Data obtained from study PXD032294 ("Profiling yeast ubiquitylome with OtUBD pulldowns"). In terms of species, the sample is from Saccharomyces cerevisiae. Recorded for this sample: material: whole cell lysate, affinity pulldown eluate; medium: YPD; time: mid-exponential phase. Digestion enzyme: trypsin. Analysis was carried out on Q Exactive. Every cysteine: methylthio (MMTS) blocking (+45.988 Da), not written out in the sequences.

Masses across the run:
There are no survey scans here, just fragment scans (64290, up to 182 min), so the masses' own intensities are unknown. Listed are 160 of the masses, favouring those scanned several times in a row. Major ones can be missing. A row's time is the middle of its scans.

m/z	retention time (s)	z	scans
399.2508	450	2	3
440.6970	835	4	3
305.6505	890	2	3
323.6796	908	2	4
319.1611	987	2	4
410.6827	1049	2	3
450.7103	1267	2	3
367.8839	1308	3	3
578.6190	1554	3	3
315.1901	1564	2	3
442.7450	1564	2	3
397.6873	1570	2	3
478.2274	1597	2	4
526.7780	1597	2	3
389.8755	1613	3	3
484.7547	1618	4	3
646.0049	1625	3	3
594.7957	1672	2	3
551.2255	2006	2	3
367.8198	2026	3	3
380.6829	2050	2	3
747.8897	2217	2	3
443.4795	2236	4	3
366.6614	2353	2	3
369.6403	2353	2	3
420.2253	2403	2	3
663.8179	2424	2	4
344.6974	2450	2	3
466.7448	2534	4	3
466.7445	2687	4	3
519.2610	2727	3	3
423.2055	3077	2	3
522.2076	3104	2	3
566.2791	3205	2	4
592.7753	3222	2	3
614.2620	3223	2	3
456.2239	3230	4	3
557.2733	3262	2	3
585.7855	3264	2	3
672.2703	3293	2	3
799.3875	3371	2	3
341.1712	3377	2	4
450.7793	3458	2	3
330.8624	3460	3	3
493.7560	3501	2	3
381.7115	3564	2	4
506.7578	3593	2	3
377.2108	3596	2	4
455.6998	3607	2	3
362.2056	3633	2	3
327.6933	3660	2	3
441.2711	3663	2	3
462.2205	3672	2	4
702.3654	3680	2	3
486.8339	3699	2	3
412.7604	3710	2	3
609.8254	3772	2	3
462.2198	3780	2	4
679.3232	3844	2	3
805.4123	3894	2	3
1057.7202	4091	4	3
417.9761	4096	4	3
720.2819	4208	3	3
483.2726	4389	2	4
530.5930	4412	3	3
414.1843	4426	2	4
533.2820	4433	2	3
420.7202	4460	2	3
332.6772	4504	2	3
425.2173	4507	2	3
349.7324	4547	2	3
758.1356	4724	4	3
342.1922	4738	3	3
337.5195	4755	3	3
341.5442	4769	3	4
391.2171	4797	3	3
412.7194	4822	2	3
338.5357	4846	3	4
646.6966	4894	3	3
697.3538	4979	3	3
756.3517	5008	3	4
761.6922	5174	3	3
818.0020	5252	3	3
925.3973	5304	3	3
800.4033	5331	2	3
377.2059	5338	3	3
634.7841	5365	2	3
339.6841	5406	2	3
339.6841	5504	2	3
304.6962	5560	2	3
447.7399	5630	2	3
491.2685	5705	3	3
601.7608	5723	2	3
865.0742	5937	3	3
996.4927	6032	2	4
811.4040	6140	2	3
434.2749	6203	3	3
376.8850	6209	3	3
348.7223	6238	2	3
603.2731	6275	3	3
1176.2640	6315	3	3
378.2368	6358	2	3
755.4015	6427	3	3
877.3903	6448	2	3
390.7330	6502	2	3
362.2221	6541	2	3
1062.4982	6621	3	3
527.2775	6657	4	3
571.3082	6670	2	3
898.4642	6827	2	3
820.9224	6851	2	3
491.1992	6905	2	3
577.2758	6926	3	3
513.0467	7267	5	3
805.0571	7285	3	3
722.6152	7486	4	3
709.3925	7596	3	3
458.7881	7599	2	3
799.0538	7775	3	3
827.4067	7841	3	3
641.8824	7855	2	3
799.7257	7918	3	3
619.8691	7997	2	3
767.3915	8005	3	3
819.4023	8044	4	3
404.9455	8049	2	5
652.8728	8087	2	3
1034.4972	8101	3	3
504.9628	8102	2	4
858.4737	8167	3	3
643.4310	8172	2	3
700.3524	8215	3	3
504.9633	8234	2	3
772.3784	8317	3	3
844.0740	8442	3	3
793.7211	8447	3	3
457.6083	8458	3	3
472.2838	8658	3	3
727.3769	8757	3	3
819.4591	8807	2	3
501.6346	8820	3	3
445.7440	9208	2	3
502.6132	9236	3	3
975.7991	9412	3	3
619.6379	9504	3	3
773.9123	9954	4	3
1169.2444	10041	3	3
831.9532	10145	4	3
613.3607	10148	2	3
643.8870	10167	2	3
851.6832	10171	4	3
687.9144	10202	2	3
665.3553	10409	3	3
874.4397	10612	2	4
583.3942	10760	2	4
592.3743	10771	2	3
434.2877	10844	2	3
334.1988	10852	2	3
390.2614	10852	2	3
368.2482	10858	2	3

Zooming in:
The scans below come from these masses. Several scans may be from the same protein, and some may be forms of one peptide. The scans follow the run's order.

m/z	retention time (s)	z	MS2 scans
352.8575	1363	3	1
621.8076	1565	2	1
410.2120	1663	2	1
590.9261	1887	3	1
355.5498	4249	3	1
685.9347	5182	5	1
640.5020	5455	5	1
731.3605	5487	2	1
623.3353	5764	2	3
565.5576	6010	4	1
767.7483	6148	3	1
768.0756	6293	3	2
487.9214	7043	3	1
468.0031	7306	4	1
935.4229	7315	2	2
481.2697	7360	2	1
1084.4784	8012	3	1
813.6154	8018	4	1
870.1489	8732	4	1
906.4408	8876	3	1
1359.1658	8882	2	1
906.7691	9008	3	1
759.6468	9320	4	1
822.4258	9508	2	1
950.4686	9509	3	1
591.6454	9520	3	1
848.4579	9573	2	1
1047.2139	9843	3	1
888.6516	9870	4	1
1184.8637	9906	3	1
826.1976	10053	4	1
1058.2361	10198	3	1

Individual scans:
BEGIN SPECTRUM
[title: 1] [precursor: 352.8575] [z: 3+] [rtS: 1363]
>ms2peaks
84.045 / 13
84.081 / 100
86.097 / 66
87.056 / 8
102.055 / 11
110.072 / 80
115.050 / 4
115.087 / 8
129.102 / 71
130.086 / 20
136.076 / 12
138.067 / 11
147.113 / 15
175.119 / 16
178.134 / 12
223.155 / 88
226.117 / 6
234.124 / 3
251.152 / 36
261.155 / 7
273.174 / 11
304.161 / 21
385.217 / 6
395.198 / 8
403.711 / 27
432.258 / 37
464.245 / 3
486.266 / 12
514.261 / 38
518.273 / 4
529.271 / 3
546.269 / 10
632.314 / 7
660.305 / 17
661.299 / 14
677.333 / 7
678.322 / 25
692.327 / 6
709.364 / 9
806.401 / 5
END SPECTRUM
Interpreted peaks:
84.05  imm E-H2O
84.08  imm K-NH3
86.10  imm L/I
87.06  imm N
102.06  imm E
110.07  imm H
129.10  y1-H2O
130.09  y1-NH3
136.08  imm Y
147.11  y1
223.16  a2
251.15  b2
261.16  y2
395.20  y6-NH3^2+
403.71  y6^2+
529.27  y4-NH3
546.27  internal-PYRE
692.33  y5-NH3
709.36  y5
Possible identities:
#1 HIPYRENK	0.99
From: Casein kinase I homolog HRR25 (HRR25, P29295)

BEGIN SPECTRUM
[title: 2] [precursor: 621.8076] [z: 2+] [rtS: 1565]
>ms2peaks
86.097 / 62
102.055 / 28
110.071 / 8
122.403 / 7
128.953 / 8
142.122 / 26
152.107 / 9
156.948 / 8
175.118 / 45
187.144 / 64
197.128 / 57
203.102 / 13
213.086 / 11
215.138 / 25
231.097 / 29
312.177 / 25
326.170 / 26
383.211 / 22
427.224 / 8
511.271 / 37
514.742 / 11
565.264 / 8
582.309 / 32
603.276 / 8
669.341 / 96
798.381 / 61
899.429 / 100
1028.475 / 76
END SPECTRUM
Interpreted peaks:
86.10  imm L/I
102.06  imm E
110.07  imm H
175.12  y1
187.14  a2
197.13  b2-H2O
203.10  internal-TE-CO
213.09  internal-TE-H2O
215.14  b2
231.10  internal-TE
312.18  y2
326.17  b3-H2O
383.21  y3
511.27  y4
514.74  y9^2+
565.26  y10^2+
582.31  y5
669.34  y6
798.38  y7
899.43  y8
1028.48  y9
Possible identities:
#1 LTETESAQAHR	0.99
From: Protein ECM21 (ECM21, P38167)

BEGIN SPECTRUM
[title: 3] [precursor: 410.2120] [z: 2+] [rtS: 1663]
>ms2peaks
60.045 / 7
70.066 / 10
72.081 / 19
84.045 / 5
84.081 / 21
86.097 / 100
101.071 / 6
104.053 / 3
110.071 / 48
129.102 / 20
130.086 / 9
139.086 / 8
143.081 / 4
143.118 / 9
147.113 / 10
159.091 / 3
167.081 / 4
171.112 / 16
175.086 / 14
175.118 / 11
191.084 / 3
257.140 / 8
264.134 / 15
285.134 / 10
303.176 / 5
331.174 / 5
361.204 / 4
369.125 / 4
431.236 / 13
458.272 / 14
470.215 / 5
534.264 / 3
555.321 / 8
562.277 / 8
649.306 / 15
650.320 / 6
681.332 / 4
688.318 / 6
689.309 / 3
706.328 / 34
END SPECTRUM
Interpreted peaks:
60.05  imm S
84.05  imm Q-NH3
86.10  imm L/I
101.07  imm Q
104.05  imm M
143.12  a2
171.11  b2
175.12  y1
303.18  y2
431.24  y3
562.28  y4
649.31  y5
688.32  y6-H2O
689.31  y6-NH3
706.33  y6
Possible identities:
#1 LGSMQQR	0.99
From: Protein ECM21 (ECM21, P38167)

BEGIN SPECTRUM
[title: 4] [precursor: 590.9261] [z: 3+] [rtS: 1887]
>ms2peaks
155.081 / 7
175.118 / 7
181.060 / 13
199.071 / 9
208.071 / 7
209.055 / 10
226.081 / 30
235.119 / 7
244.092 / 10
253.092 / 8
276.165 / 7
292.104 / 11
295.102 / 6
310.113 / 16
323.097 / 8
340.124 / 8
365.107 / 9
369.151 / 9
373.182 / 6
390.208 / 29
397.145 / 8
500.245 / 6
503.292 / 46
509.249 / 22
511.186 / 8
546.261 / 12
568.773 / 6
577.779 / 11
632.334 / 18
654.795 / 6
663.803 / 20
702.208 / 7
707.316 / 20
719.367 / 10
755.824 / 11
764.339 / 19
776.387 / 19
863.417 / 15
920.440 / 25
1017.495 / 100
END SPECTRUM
Interpreted peaks:
155.08  internal-PG
175.12  y1
226.08  b2-H2O
235.12  internal-HP
244.09  b2
253.09  internal-DH
276.17  y2
310.11  internal-GDH
340.12  b3-H2O
373.18  y3-NH3
390.21  y3
397.15  internal-SGDH
500.25  y10-H2O^2+
503.29  y4
509.25  y10^2+
568.77  y11-H2O^2+
577.78  y11^2+
632.33  y5
654.80  y13-H2O^2+
663.80  y13^2+
707.32  y14^2+
719.37  y6
755.82  y15-NH3^2+
764.34  y15^2+
776.39  y7
863.42  y8
920.44  y9
1017.50  y10
Possible identities:
#1 ENNSGDHPGSGSELNTR	0.99
From: Protein ECM21 (ECM21, P38167)

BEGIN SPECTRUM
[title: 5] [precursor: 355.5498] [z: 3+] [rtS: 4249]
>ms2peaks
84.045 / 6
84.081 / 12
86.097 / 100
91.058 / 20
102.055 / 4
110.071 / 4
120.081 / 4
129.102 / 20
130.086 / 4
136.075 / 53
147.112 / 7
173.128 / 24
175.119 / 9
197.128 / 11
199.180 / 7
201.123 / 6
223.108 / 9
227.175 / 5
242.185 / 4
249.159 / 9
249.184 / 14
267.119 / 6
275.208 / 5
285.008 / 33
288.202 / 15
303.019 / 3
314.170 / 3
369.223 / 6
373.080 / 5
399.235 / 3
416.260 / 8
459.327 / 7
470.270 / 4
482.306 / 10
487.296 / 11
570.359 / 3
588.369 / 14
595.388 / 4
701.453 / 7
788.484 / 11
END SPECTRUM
Interpreted peaks:
84.05  imm E-H2O
84.08  imm K-NH3
86.10  imm L/I
102.06  imm E
129.10  y1-H2O
130.09  y1-NH3
136.08  imm Y
147.11  y1
173.13  internal-SI-CO
201.12  internal-SI
242.19  internal-LK
249.16  a2
275.21  y2
314.17  internal-IEA
459.33  y4
570.36  y5-H2O
588.37  y5
701.45  y6
788.48  y7
Possible identities:
#1 IYSIEALKK	0.99
From: Geranylgeranyl transferase type-2 subunit alpha (BET4, Q00618)

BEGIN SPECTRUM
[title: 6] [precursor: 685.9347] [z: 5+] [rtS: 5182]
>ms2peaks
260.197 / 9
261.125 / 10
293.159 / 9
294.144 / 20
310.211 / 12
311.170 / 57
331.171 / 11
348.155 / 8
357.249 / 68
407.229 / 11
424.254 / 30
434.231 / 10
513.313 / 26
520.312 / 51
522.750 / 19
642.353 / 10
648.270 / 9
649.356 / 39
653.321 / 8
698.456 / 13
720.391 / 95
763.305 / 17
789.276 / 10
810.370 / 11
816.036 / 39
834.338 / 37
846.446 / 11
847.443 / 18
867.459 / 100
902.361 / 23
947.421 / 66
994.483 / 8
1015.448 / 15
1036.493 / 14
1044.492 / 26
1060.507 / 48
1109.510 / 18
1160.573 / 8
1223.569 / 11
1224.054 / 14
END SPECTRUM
Interpreted peaks:
260.20  y2
261.13  internal-YP
348.16  internal-FAE
357.25  y3
434.23  y7^2+
520.31  y4
649.36  y5
720.39  y6
816.04  b21^3+
867.46  y7
Possible identities:
#1 VKNHLHM[Oxidation]SSHQLKNEESGEEDIFAEYPIK	0.90
From: Protein ECM21 (ECM21, P38167)

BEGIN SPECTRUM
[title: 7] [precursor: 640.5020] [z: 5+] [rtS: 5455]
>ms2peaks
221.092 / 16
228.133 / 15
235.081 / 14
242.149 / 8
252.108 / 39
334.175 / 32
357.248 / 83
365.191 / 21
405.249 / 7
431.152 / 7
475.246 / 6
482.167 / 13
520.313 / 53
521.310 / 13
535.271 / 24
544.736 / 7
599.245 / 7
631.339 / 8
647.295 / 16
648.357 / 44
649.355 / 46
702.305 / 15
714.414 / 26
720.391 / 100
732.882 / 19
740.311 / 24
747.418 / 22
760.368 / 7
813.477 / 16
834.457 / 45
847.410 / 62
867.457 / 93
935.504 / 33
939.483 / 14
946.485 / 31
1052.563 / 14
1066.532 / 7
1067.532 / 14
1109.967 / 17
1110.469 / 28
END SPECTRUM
Relative to scan 6, this peptide measures about 227.16 Da lighter. The peaks in common include that scan's y3, y4, y5, y6 and y7. Moved by the same mass, divided by the ion's charge: that scan's b21^3+ to 740.31 (b19^3+ here).
Interpreted peaks:
235.08  b2-NH3
242.15  internal-QL
252.11  b2
357.25  y3
365.19  b3
520.31  y4
544.74  b9^2+
631.34  y5-H2O
649.36  y5
720.39  y6
740.31  b19^3+
867.46  y7
1109.97  b19^2+
1110.47  b19^2+ M+1
Possible identities:
#1 NHLHM[Oxidation]SSHQLKNEESGEEDIFAEYPIK	0.90
From: Protein ECM21 (ECM21, P38167)

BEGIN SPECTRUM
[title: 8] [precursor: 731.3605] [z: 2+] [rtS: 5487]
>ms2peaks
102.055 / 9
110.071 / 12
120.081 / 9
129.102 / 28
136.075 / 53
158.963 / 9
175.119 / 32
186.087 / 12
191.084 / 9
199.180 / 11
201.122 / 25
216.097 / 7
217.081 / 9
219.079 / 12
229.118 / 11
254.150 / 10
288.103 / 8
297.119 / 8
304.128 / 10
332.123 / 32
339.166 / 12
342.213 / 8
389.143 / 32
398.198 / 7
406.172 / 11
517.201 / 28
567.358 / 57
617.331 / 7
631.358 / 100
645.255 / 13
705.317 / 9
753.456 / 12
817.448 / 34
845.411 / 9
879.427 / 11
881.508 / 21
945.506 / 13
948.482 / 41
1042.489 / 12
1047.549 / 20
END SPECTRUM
Interpreted peaks:
136.08  imm Y
175.12  y1
186.09  internal-GQ
216.10  internal-QS
304.13  a3
332.12  b3
389.14  b4
406.17  internal-GYGQ
517.20  b5
567.36  y5-CH4SO
631.36  y5
645.26  b6
753.46  y7-CH4SO
817.45  y7
945.51  y8
Possible identities:
#1 [Gln->pyro-Glu]-QGYGQQSVPM[Oxidation]VIR	0.99
From: Protein GMH1 (GMH1, P36125)

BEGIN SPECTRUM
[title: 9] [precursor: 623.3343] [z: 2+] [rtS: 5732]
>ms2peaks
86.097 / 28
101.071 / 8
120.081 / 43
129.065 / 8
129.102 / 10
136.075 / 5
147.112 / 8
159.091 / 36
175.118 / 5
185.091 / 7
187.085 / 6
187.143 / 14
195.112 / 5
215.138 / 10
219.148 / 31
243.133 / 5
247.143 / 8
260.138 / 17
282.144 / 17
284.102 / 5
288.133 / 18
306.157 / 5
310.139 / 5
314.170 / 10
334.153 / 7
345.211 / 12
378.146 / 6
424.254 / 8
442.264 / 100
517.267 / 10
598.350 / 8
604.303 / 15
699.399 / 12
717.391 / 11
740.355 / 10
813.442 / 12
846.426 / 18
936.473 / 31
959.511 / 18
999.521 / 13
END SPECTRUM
Interpreted peaks:
120.08  imm F
129.10  y1-H2O
147.11  y1
159.09  imm W
195.11  internal-PP
219.15  a2
247.14  b2
306.16  internal-FW-CO
334.15  internal-FW
345.21  y3
424.25  y4-H2O
442.26  y4
598.35  y6
699.40  y7
813.44  y8
999.52  y9
Possible identities:
#1 VFWNTGVPPTK	0.99
From: Protein ECM21 (ECM21, P38167)

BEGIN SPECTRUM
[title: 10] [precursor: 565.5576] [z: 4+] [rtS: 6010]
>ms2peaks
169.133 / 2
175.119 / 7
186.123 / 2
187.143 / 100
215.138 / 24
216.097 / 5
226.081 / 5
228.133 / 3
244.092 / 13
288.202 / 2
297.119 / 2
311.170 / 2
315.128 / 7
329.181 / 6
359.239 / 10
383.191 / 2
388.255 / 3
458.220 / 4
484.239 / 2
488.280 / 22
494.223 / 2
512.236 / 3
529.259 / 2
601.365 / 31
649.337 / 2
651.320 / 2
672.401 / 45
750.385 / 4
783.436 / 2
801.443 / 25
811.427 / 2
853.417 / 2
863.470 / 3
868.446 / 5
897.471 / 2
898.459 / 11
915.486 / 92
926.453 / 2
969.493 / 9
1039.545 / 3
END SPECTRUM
Interpreted peaks:
187.14  a2
215.14  b2
228.13  internal-VAG
311.17  internal-NIT-H2O
329.18  internal-NIT
388.26  y4
651.32  b6
863.47  b8
868.45  y8
969.49  y9
Possible identities:
#1 LTGNQHLVISNITDEHVAGIK	0.90
From: Sulfite reductase [NADPH] subunit beta (MET5, P47169)

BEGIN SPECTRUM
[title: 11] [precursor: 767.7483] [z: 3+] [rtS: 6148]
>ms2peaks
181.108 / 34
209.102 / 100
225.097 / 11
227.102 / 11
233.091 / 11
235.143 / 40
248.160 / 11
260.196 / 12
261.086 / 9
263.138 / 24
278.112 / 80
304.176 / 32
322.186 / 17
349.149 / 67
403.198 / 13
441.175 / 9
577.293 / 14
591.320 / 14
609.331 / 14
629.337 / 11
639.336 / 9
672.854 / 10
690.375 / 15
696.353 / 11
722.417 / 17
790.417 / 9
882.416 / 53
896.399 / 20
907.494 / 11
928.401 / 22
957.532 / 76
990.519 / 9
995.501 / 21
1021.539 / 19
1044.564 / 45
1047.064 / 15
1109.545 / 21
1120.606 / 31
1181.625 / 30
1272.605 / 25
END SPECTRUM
Interpreted peaks:
181.11  a2
209.10  b2
225.10  internal-HS
248.16  y2
304.18  b3-H2O
322.19  b3
577.29  y5
591.32  y11^2+
609.33  b6
629.34  b13^2+
672.85  b14^2+
690.38  y6
722.42  b7
790.42  y16^2+
907.49  b10
957.53  y9
990.52  y20^2+
1021.54  b11
1044.56  y10
1047.06  y21^2+
1120.61  b12
1181.63  y11
Possible identities:
#1 HALSSLLGGANVHSPAVLNNTTK	0.99
From: Protein ECM21 (ECM21, P38167)

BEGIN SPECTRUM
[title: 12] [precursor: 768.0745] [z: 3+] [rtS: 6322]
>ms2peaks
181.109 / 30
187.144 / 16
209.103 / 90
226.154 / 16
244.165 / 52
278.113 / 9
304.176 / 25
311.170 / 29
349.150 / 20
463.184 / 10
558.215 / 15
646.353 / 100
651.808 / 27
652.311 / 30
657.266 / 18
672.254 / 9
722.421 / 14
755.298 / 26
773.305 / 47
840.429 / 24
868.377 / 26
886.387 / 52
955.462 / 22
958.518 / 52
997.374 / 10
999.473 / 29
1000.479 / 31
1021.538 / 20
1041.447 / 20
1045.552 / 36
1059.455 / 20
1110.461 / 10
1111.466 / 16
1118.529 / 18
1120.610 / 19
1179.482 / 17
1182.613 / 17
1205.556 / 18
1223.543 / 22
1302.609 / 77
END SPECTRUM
Interpreted peaks:
181.11  a2
209.10  b2
304.18  b3-H2O
722.42  b7
958.52  y9
1021.54  b11
1045.55  y10
1120.61  b12
1182.61  y11
Possible identities:
#1 HALSSLLGGANVHSPAVLNN[Deamidated]TTK	0.45
#2 HALSSLLGGANVHSPAVLN[Deamidated]NTTK	0.40
#3 none of these	0.15
From: Protein ECM21 (ECM21, P38167)

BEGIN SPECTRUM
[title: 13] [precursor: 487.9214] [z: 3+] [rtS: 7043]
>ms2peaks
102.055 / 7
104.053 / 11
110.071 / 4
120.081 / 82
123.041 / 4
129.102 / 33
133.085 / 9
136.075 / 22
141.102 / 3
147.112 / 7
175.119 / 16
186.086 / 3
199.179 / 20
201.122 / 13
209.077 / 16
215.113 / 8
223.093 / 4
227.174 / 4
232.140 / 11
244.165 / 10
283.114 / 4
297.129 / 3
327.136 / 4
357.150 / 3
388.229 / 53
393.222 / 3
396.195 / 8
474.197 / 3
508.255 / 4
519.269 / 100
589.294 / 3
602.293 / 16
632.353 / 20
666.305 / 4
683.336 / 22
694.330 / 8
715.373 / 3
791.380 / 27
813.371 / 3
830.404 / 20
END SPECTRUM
Interpreted peaks:
104.05  imm M
120.08  imm F
175.12  y1
201.12  a2
215.11  y2-NH3
232.14  y2
388.23  y4
474.20  internal-PDNF
519.27  y5
632.35  y6
666.31  b6-NH3
683.34  b6
813.37  b7-NH3
830.40  b7
Possible identities:
#1 DIKPDNFLMGVGR	0.99
From: Casein kinase I homolog HRR25 (HRR25, P29295)

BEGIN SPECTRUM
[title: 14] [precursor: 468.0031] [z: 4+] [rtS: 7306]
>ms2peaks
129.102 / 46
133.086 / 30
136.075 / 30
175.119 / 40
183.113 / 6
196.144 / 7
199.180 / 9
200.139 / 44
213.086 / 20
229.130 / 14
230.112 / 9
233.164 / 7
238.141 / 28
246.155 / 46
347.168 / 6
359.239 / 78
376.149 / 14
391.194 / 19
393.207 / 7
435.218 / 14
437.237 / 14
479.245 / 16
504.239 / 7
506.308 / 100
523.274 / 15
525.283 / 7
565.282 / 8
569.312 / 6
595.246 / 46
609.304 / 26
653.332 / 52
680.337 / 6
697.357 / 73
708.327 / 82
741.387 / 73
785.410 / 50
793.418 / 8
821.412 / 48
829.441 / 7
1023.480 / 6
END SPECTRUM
Interpreted peaks:
136.08  imm Y
175.12  y1
200.14  a2
229.13  y2-NH3
246.16  y2
359.24  y3
376.15  internal-PDY
391.19  internal-KFD
506.31  y4
Possible identities:
#1 NLKFDEKPDYLFLAR	0.90
From: Casein kinase I homolog HRR25 (HRR25, P29295)

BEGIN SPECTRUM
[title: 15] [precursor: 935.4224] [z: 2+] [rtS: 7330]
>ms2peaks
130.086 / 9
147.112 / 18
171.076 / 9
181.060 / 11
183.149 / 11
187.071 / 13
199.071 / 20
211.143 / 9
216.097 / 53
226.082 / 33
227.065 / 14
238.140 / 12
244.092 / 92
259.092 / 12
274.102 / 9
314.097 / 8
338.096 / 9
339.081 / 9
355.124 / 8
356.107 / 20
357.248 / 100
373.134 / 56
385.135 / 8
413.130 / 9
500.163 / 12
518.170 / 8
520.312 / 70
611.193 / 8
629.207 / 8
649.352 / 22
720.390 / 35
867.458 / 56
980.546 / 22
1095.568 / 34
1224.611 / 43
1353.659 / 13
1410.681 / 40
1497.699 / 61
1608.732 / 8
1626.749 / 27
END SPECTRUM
Relative to scan 7, this peptide measures about 1328.64 Da lighter. The peaks in common include scan 7's y3, y4, y5, y6 and y7.
Interpreted peaks:
130.09  y1-NH3
147.11  y1
183.15  internal-PI-CO
187.07  internal-GE
211.14  internal-PI
216.10  a2
226.08  b2-H2O
227.07  b2-NH3
244.09  b2
259.09  internal-EE
274.10  internal-ESG
355.12  b3-H2O
356.11  b3-NH3
357.25  y3
373.13  b3
500.16  b5-NH3
520.31  y4
629.21  b6-NH3
649.35  y5
720.39  y6
867.46  y7
980.55  y8
1095.57  y9
1224.61  y10
1353.66  y11
1410.68  y12
1497.70  y13
1608.73  y14-H2O
1626.75  y14
Possible identities:
#1 NEESGEEDIFAEYPIK	0.99
From: Protein ECM21 (ECM21, P38167)

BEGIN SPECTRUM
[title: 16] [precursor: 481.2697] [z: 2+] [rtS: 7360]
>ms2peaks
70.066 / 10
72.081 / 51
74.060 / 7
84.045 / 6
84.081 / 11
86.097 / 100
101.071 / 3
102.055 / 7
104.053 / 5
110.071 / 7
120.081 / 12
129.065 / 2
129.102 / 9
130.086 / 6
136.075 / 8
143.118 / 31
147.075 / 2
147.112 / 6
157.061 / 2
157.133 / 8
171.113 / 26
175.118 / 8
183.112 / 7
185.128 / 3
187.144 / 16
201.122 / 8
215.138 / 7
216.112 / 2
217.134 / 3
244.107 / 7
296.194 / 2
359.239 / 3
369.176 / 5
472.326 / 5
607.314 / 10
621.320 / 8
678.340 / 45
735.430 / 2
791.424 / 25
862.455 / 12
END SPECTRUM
Interpreted peaks:
72.08  imm V
86.10  imm L/I
143.12  a2
157.13  internal-AL-CO
171.11  b2
175.12  y1
185.13  internal-AL
359.24  y3
472.33  y4
621.32  y5
678.34  y6
791.42  y7
862.46  y8
Possible identities:
#1 VALGCIAIR	0.99
From: GPI transamidase component GAB1 (GAB1, P41733)

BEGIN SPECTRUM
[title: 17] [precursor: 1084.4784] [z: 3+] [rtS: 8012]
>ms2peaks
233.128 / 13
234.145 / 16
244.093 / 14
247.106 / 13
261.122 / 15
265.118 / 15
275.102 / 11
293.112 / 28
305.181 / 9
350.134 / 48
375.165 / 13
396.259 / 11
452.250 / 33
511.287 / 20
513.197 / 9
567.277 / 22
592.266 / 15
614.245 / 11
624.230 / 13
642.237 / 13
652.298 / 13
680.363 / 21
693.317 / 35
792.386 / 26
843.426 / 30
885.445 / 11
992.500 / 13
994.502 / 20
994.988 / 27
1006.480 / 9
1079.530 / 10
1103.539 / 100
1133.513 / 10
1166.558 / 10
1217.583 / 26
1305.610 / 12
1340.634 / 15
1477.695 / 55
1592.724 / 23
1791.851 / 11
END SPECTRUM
Interpreted peaks:
233.13  internal-PY-CO
234.15  y2
244.09  internal-DQ
261.12  internal-PY
265.12  internal-YE-CO
275.10  internal-YE-H2O
293.11  internal-YE
305.18  y3
350.13  b3
375.17  internal-PYN
396.26  internal-PVAK
452.25  y4
511.29  internal-PVAKD
513.20  b4
567.28  y5
614.25  a5
624.23  b5-H2O
642.24  b5
652.30  internal-PYYLD
680.36  y6
843.43  y7
994.50  y17^2+
1006.48  y8
1103.54  y9
1166.56  y20^2+
1217.58  y10
1305.61  y22^2+
1477.70  y12
1592.72  y13
1791.85  y15
Possible identities:
#1 GYEYEYDQTDPVAKDPYNPYYLDFASK	0.99
From: Protein ECM21 (ECM21, P38167)

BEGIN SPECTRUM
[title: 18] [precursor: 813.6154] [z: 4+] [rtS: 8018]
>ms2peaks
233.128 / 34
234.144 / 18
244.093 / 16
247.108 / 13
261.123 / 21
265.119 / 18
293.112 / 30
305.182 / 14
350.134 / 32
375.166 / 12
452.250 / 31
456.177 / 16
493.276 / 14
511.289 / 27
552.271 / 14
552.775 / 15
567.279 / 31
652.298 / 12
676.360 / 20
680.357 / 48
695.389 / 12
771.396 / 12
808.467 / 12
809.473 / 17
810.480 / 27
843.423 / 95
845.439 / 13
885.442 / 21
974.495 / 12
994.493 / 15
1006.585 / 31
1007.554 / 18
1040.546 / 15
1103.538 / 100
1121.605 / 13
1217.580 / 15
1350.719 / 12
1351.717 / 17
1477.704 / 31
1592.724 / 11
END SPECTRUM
Same neutral mass as scan 17, at another charge and at about the same time. The peaks in common include that scan's y5, y6, y7, y9, y10, y12, y13 and y17^2+.
Interpreted peaks:
233.13  internal-PY-CO
234.14  y2
244.09  internal-DQ
261.12  internal-PY
265.12  internal-YE-CO
293.11  internal-YE
305.18  y3
350.13  b3
375.17  internal-PYN
452.25  y4
456.18  internal-YEY
511.29  internal-PVAKD
552.27  y9^2+
552.78  y9^2+ M+1
567.28  y5
652.30  internal-PYYLD
680.36  y6
843.42  y7
994.49  y17^2+
1103.54  y9
1217.58  y10
1477.70  y12
1592.72  y13
Possible identities:
#1 GYEYEYDQTDPVAKDPYNPYYLDFASK	0.90
From: Protein ECM21 (ECM21, P38167)

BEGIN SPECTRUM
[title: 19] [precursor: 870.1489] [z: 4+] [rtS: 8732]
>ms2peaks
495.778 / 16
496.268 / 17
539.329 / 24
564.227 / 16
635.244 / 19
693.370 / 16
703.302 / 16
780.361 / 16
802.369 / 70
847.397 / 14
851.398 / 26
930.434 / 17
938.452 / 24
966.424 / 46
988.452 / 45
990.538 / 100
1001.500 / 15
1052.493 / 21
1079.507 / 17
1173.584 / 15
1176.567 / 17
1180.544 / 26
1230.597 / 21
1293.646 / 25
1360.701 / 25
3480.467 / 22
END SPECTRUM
Interpreted peaks:
495.78  y8^2+
693.37  y5
703.30  b6
802.37  b7
988.45  b8
990.54  y8
1230.60  b10
1360.70  y11
Possible identities:
#1 TTAYHEVWLEGPEEQDDDPSWPSIFENRK picked at isotope +2	0.90
From: Sulfite reductase [NADPH] subunit beta (MET5, P47169)

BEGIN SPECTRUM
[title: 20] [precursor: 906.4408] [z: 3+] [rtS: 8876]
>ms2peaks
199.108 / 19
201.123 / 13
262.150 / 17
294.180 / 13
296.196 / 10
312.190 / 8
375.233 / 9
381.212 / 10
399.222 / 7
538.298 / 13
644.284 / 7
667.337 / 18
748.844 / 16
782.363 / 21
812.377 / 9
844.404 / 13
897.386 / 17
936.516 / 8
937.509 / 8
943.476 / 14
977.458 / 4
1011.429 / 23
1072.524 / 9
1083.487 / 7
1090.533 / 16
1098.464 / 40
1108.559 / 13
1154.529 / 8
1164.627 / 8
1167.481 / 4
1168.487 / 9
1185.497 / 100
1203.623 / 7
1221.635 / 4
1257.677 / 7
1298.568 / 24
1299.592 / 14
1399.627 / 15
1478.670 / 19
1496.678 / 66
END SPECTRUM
Interpreted peaks:
199.11  internal-PT
201.12  b2
262.15  y2
294.18  internal-LPT-H2O
296.20  b3-H2O
312.19  internal-LPT
375.23  y3
399.22  internal-PTIS
538.30  y4
667.34  y5
748.84  y13^2+
782.36  y6
844.40  b9-H2O
897.39  y7
943.48  b10-H2O
1011.43  y8
1090.53  b11-H2O
1098.46  y9
1108.56  b11
1167.48  y10-H2O
1185.50  y10
1203.62  b12-H2O
1221.64  b12
1298.57  y11
1399.63  y12
1478.67  y13-H2O
1496.68  y13
Possible identities:
#1 ISISTSGESVFLPTISSNDDEYLSR	0.99
From: Protein ECM21 (ECM21, P38167)

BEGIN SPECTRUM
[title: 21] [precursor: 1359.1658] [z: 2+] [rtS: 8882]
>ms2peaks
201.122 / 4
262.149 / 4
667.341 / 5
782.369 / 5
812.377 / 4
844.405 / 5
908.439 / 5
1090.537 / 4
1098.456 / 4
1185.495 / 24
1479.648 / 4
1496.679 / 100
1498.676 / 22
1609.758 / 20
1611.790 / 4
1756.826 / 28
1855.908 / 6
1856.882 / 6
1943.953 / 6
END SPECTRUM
Same neutral mass as scan 20, at another charge and at about the same time. Recurring here: scan 20's b2, y2, y5, y6, y9, y10 and y13.
Interpreted peaks:
201.12  b2
262.15  y2
667.34  y5
782.37  y6
844.41  b9-H2O
1090.54  b11-H2O
1098.46  y9
1185.50  y10
1479.65  y13-NH3
1496.68  y13
1609.76  y14
1756.83  y15
1855.91  y16
Possible identities:
#1 ISISTSGESVFLPTISSNDDEYLSR	0.90
From: Protein ECM21 (ECM21, P38167)

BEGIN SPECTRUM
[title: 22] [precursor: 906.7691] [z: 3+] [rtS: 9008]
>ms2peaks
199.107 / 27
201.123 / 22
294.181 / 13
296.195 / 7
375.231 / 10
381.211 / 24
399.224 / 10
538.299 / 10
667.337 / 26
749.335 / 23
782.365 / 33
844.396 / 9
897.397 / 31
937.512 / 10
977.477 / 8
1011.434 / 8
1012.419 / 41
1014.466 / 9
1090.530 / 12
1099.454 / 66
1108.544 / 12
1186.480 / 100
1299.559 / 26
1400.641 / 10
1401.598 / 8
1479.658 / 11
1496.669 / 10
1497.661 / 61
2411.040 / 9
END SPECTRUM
Against scan 21, the neutral mass is about 0.97 Da heavier. The peaks in common include that scan's b2, y5 and y6. Moved by the same mass: that scan's y10 to 1186.48, y13 to 1497.66.
Interpreted peaks:
199.11  internal-PT
201.12  b2
296.20  b3-H2O
375.23  y3
399.22  internal-PTIS
538.30  y4
667.34  y5
749.34  y13^2+
782.37  y6
844.40  b9-H2O
897.40  y7
1012.42  y8
1090.53  b11-H2O
1099.45  y9
1108.54  b11
1186.48  y10
1299.56  y11
1479.66  y13-H2O
1497.66  y13
Possible identities:
#1 ISISTSGESVFLPTISSN[Deamidated]DDEYLSR	0.98
From: Protein ECM21 (ECM21, P38167)

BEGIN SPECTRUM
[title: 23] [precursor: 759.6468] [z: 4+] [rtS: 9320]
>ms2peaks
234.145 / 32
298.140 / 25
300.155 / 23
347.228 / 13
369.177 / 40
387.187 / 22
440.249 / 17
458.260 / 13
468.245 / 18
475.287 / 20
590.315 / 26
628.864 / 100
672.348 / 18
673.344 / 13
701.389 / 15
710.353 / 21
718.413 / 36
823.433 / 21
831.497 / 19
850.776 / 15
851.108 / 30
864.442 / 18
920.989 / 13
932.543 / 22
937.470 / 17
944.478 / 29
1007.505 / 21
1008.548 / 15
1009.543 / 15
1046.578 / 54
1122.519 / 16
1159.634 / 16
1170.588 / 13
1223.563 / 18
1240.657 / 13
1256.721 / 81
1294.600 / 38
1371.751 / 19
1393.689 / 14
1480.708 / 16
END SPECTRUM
Interpreted peaks:
234.15  y2
300.16  b3
347.23  y3
369.18  b4-H2O
387.19  b4
458.26  y4-NH3
468.25  b5-H2O
475.29  y4
590.32  y5
628.86  y11^2+
701.39  y6-NH3
718.41  y6
831.50  y7
850.78  y23^3+
851.11  y23^3+ M+1
864.44  y15^2+
920.99  y16^2+
932.54  y8
1046.58  y9
1256.72  y11
1371.75  y12
Possible identities:
#1 GLESVATDATHLLNNQDPLNTIKDQLSK	0.99
From: Sulfite reductase [NADPH] subunit beta (MET5, P47169)

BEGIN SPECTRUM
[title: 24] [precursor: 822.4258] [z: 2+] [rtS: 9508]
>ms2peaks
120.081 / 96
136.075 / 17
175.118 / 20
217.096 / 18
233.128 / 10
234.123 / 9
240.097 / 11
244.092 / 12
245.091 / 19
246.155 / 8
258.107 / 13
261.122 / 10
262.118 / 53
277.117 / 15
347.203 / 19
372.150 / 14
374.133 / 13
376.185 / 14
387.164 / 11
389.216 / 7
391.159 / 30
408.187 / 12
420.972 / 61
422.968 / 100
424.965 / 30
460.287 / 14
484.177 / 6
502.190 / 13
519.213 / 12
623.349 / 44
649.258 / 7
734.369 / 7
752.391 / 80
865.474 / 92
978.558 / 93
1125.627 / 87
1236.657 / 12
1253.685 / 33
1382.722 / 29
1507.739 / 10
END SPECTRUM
Interpreted peaks:
120.08  imm F
136.08  imm Y
175.12  y1
234.12  a2
240.10  internal-EQ-H2O
244.09  internal-NE
245.09  b2-NH3
246.16  y2
258.11  internal-EQ
262.12  b2
347.20  y3
372.15  internal-NEQ
374.13  b3-NH3
389.22  internal-QFL
391.16  b3
460.29  y4
502.19  b4-NH3
519.21  b4
623.35  y5
649.26  b5-NH3
752.39  y6
865.47  y7
978.56  y8
1125.63  y9
1236.66  y10-NH3
1253.69  y10
1382.72  y11
Possible identities:
#1 FNEQFLIEYLTAR	0.99
From: Protein ECM21 (ECM21, P38167)

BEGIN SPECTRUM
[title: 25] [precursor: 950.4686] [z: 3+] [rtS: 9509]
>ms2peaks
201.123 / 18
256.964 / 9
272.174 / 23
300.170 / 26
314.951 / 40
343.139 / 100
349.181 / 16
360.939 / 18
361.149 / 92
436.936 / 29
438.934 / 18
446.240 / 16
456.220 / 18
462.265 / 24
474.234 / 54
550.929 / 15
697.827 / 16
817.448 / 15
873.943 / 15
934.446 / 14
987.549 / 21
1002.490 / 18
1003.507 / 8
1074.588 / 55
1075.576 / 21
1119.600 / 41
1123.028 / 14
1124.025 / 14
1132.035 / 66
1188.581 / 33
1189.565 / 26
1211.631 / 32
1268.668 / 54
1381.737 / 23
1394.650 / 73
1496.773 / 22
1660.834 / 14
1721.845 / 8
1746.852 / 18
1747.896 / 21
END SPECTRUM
Interpreted peaks:
201.12  internal-LS
272.17  internal-WL-CO
300.17  internal-WL
343.14  b3-H2O
349.18  y3
361.15  b3
446.24  a4
456.22  b4-H2O
462.27  y4
474.23  b4
817.45  y7
873.94  y16^2+
987.55  y9
1002.49  y18^2+
1074.59  y10
1123.03  y21-H2O^2+
1132.04  y21^2+
1188.58  y22^2+
1211.63  y11
1268.67  y12
1381.74  y13
1496.77  y14
1746.85  y16
Possible identities:
#1 SSWLIGSDAWSYDLGHSGIQQVLSSR	0.99
From: Sulfite reductase [NADPH] subunit beta (MET5, P47169)

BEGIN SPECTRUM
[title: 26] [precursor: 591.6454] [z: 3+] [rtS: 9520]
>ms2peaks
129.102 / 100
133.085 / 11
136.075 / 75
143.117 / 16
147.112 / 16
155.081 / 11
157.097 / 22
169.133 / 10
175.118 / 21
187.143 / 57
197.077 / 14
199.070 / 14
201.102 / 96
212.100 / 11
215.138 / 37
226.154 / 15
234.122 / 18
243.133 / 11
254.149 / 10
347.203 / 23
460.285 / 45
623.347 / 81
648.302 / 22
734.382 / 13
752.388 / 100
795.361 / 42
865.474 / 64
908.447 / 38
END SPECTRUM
Against scan 24, this peptide measures about 129.08 Da heavier. The peaks in common include that scan's y1, y3, y4, y5, y6 and y7. Shifted by that mass: scan 24's b4 to 648.30 (b5 here).
Interpreted peaks:
136.08  imm Y
175.12  y1
187.14  internal-LT-CO
215.14  internal-LT
243.13  internal-IE
347.20  y3
460.29  y4
623.35  y5
648.30  b5
734.38  y6-H2O
752.39  y6
795.36  b6
865.47  y7
908.45  b7
Possible identities:
#1 KFN[Deamidated]EQFLIEYLTAR	0.80
#2 KFNEQ[Deamidated]FLIEYLTAR	0.15
From: Protein ECM21 (ECM21, P38167)

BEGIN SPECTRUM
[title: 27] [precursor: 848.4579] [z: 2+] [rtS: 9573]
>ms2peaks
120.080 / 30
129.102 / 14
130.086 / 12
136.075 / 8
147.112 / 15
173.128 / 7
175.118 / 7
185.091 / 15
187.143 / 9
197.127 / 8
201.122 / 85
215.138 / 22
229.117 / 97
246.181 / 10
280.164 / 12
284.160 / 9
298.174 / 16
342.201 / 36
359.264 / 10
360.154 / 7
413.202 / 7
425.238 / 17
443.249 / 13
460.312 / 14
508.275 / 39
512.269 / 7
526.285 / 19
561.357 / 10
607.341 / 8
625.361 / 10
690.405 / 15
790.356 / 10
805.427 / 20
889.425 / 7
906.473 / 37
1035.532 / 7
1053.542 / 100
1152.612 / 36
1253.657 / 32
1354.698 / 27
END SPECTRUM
Interpreted peaks:
120.08  imm F
129.10  y1-H2O
130.09  y1-NH3
147.11  y1
187.14  internal-LT-CO
197.13  internal-LT-H2O
201.12  a2
215.14  internal-LT
229.12  b2
246.18  y2
342.20  b3
359.26  y3
425.24  b4-H2O
443.25  b4
460.31  y4
526.29  b5-H2O
561.36  y5
690.41  y6
805.43  y7
906.47  y8
1035.53  y9-H2O
1053.54  y9
1152.61  y10
1253.66  y11
1354.70  y12
Possible identities:
#1 DILTTVFTDETTLVK	0.99
From: Sulfite reductase [NADPH] subunit beta (MET5, P47169)

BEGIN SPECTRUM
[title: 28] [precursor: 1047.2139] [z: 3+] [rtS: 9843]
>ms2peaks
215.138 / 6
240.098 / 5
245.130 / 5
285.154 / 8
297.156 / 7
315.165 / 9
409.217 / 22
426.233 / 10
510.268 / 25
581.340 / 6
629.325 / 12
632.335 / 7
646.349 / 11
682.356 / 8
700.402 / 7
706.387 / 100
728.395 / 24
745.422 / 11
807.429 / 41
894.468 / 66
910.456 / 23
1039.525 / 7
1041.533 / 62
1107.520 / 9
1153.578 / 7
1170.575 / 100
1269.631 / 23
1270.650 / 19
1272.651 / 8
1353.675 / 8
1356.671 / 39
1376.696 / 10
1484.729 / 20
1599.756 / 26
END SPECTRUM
Interpreted peaks:
245.13  internal-FP
285.15  internal-AVN
297.16  internal-NSL-H2O
315.17  internal-NSL
409.22  y3
426.23  internal-PSLQ
510.27  y4
706.39  y6
728.40  b7-NH3
745.42  b7
807.43  y7
894.47  y8
1041.53  y9
1170.58  y10
1269.63  y11
1356.67  y12
1484.73  y13
1599.76  y14
Possible identities:
#1 LAVNSLFPSLQQQLDQSVEFSTPVTSFR picked at isotope +1	0.85
#2 none of these	0.15
From: GPI transamidase component GAB1 (GAB1, P41733)

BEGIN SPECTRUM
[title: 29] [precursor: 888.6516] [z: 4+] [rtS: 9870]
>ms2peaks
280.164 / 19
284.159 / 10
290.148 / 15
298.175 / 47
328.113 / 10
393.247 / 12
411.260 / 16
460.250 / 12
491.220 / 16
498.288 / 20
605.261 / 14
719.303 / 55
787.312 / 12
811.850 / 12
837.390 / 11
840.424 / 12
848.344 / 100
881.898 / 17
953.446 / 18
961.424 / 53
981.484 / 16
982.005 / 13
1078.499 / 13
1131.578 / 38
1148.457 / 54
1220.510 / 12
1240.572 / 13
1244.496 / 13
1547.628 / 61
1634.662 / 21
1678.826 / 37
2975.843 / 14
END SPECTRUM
Interpreted peaks:
280.16  internal-PLS-H2O
290.15  y2
298.18  internal-PLS
328.11  internal-PDD
411.26  internal-PLSI
491.22  y4
498.29  internal-PLSIS
605.26  y5
719.30  y6
848.34  y7
961.42  y8
1148.46  b9
1547.63  y13
1634.66  y14
Possible identities:
#1 WNLNDENFDLFVPLSISPDDQMIENNSNDR	0.90
From: Protein ECM21 (ECM21, P38167)

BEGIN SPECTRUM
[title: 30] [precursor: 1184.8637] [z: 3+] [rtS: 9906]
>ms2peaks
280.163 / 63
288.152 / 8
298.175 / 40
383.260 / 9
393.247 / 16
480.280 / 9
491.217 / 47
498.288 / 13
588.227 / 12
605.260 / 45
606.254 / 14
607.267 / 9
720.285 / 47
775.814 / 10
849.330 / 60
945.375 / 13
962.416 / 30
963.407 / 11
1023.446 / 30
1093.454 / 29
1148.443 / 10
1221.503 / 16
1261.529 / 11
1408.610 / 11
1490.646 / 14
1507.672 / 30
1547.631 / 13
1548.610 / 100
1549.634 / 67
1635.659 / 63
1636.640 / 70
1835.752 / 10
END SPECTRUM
Relative to scan 29, this peptide measures about 0.99 Da heavier. Shared peaks include that scan's b9, y4 and y5. Moved by the same mass: that scan's y6 to 720.29, y7 to 849.33, y8 to 962.42, y13 to 1548.61, y14 to 1635.66.
Interpreted peaks:
280.16  internal-PLS-H2O
288.15  internal-SIS
298.18  internal-PLS
491.22  y4
498.29  internal-PLSIS
588.23  y5-NH3
605.26  y5
720.29  y6
849.33  y7
945.38  y8-NH3
962.42  y8
1023.45  y18^2+
1093.45  y9
1148.44  b9
1221.50  y10
1261.53  b10
1408.61  b11
1490.65  b12-NH3
1507.67  b12
1548.61  y13
1635.66  y14
1835.75  y16
Possible identities:
#1 WNLNDENFDLFVPLSISPDDQMIEN[Deamidated]NSNDR	0.70
#2 WNLNDENFDLFVPLSISPDDQMIENN[Deamidated]SNDR	0.20
From: Protein ECM21 (ECM21, P38167)

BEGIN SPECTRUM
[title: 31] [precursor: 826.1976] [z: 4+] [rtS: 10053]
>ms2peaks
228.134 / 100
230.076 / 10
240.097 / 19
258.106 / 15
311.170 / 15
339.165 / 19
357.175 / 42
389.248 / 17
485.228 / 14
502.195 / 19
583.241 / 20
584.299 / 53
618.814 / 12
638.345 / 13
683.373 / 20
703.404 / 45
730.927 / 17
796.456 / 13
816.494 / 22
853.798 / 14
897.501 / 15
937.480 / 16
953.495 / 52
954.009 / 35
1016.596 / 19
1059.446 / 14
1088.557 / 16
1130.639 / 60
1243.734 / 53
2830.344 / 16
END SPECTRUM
Interpreted peaks:
228.13  b2
230.08  internal-ND
240.10  internal-EQ-H2O
258.11  internal-EQ
339.17  b3-H2O
357.18  b3
389.25  y3
485.23  b4
584.30  b5
683.37  b6
703.40  y6
796.46  b7
816.49  y7
897.50  b8
953.50  y17^2+
1016.60  y9
1088.56  y20^2+
1130.64  y10
1243.73  y11
Possible identities:
#1 NIEQVVLTNIGNVNDYGNVINTVISNINKK picked at isotope +2	0.98
From: Sulfite reductase [NADPH] subunit beta (MET5, P47169)

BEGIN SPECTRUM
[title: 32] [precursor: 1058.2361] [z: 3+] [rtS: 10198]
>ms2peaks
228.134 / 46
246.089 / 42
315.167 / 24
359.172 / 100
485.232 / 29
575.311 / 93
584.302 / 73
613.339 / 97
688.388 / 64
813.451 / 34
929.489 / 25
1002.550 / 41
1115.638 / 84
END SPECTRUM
Interpreted peaks:
228.13  b2
315.17  internal-NTV
485.23  b4
575.31  y5
584.30  b5
688.39  y6
1002.55  y9
1115.64  y10
Possible identities:
#1 NIEQVVLTNIGNVNDYGNVINTVISNINK picked at isotope +1	0.75
#2 none of these	0.25
From: Sulfite reductase [NADPH] subunit beta (MET5, P47169), if the peptide is right

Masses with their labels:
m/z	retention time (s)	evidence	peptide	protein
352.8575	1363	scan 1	HIPYRENK	HRR25
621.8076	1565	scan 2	LTETESAQAHR	ECM21
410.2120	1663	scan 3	LGSMQQR	ECM21
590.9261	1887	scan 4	ENNSGDHPGSGSELNTR	ECM21
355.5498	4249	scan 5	IYSIEALKK	BET4
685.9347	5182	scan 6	VKNHLHM[Oxidation]SSHQLKNEESGEEDIFAEYPIK	ECM21
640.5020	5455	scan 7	NHLHM[Oxidation]SSHQLKNEESGEEDIFAEYPIK	ECM21
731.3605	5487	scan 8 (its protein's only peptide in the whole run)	[Gln->pyro-Glu]-QGYGQQSVPM[Oxidation]VIR	GMH1 (rests on one peptide)
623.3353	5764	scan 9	VFWNTGVPPTK	ECM21
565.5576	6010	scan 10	LTGNQHLVISNITDEHVAGIK	MET5
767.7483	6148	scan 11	HALSSLLGGANVHSPAVLNNTTK	ECM21
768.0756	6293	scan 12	HALSSLLGGANVHSPAVLNN[Deamidated]TTK (site uncertain)	ECM21
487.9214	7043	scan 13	DIKPDNFLMGVGR	HRR25
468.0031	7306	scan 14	NLKFDEKPDYLFLAR	HRR25
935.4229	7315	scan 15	NEESGEEDIFAEYPIK	ECM21
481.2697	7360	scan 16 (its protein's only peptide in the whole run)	VALGCIAIR	GAB1 (rests on one peptide)
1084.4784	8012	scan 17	GYEYEYDQTDPVAKDPYNPYYLDFASK	ECM21
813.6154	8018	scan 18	GYEYEYDQTDPVAKDPYNPYYLDFASK	ECM21
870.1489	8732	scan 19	TTAYHEVWLEGPEEQDDDPSWPSIFENRK picked at isotope +2	MET5
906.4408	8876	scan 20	ISISTSGESVFLPTISSNDDEYLSR	ECM21
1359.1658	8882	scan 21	ISISTSGESVFLPTISSNDDEYLSR	ECM21
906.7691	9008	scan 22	ISISTSGESVFLPTISSN[Deamidated]DDEYLSR	ECM21
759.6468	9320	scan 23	GLESVATDATHLLNNQDPLNTIKDQLSK	MET5
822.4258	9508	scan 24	FNEQFLIEYLTAR	ECM21
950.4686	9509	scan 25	SSWLIGSDAWSYDLGHSGIQQVLSSR	MET5
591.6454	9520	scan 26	KFN[Deamidated]EQFLIEYLTAR (site uncertain)	ECM21
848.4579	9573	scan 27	DILTTVFTDETTLVK	MET5
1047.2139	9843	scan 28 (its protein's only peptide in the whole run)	LAVNSLFPSLQQQLDQSVEFSTPVTSFR picked at isotope +1	GAB1 (rests on one peptide)
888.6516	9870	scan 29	WNLNDENFDLFVPLSISPDDQMIENNSNDR	ECM21
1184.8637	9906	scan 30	WNLNDENFDLFVPLSISPDDQMIEN[Deamidated]NSNDR (site uncertain)	ECM21
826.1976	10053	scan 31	NIEQVVLTNIGNVNDYGNVINTVISNINKK picked at isotope +2	MET5
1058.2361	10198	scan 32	NIEQVVLTNIGNVNDYGNVINTVISNINK picked at isotope +1 (uncertain)	MET5, if the peptide is right

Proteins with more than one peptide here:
- Scans 1, 13 and 14: 3 peptides of Casein kinase I homolog HRR25 (HRR25, P29295). These scans cover residues 128-140, 164-171 and 257-271 of its 494 residues.
- Scans 2, 3, 4, 6, 7, 9, 11, 12, 15, 17, 18, 20, 21, 22, 24, 26, 29 and 30: 13 peptides of Protein ECM21 (ECM21, P38167). These scans cover residues 38-44, 52-74, 191-204, 220-244, 297-313, 351-361, 375-404, 514-524, 534-562 and 638-664 of its 1117 residues.
- Scans 10, 19, 23, 25, 27 and 31: 6 peptides of Sulfite reductase [NADPH] subunit beta (MET5, P47169). These scans cover residues 40-82, 283-312, 476-501, 1016-1044 and 1257-1277 of its 1442 residues. Scan 32 may belong here too.
- Scans 16 and 28: 2 peptides of GPI transamidase component GAB1 (GAB1, P41733). These scans cover residues 8-44 of its 394 residues.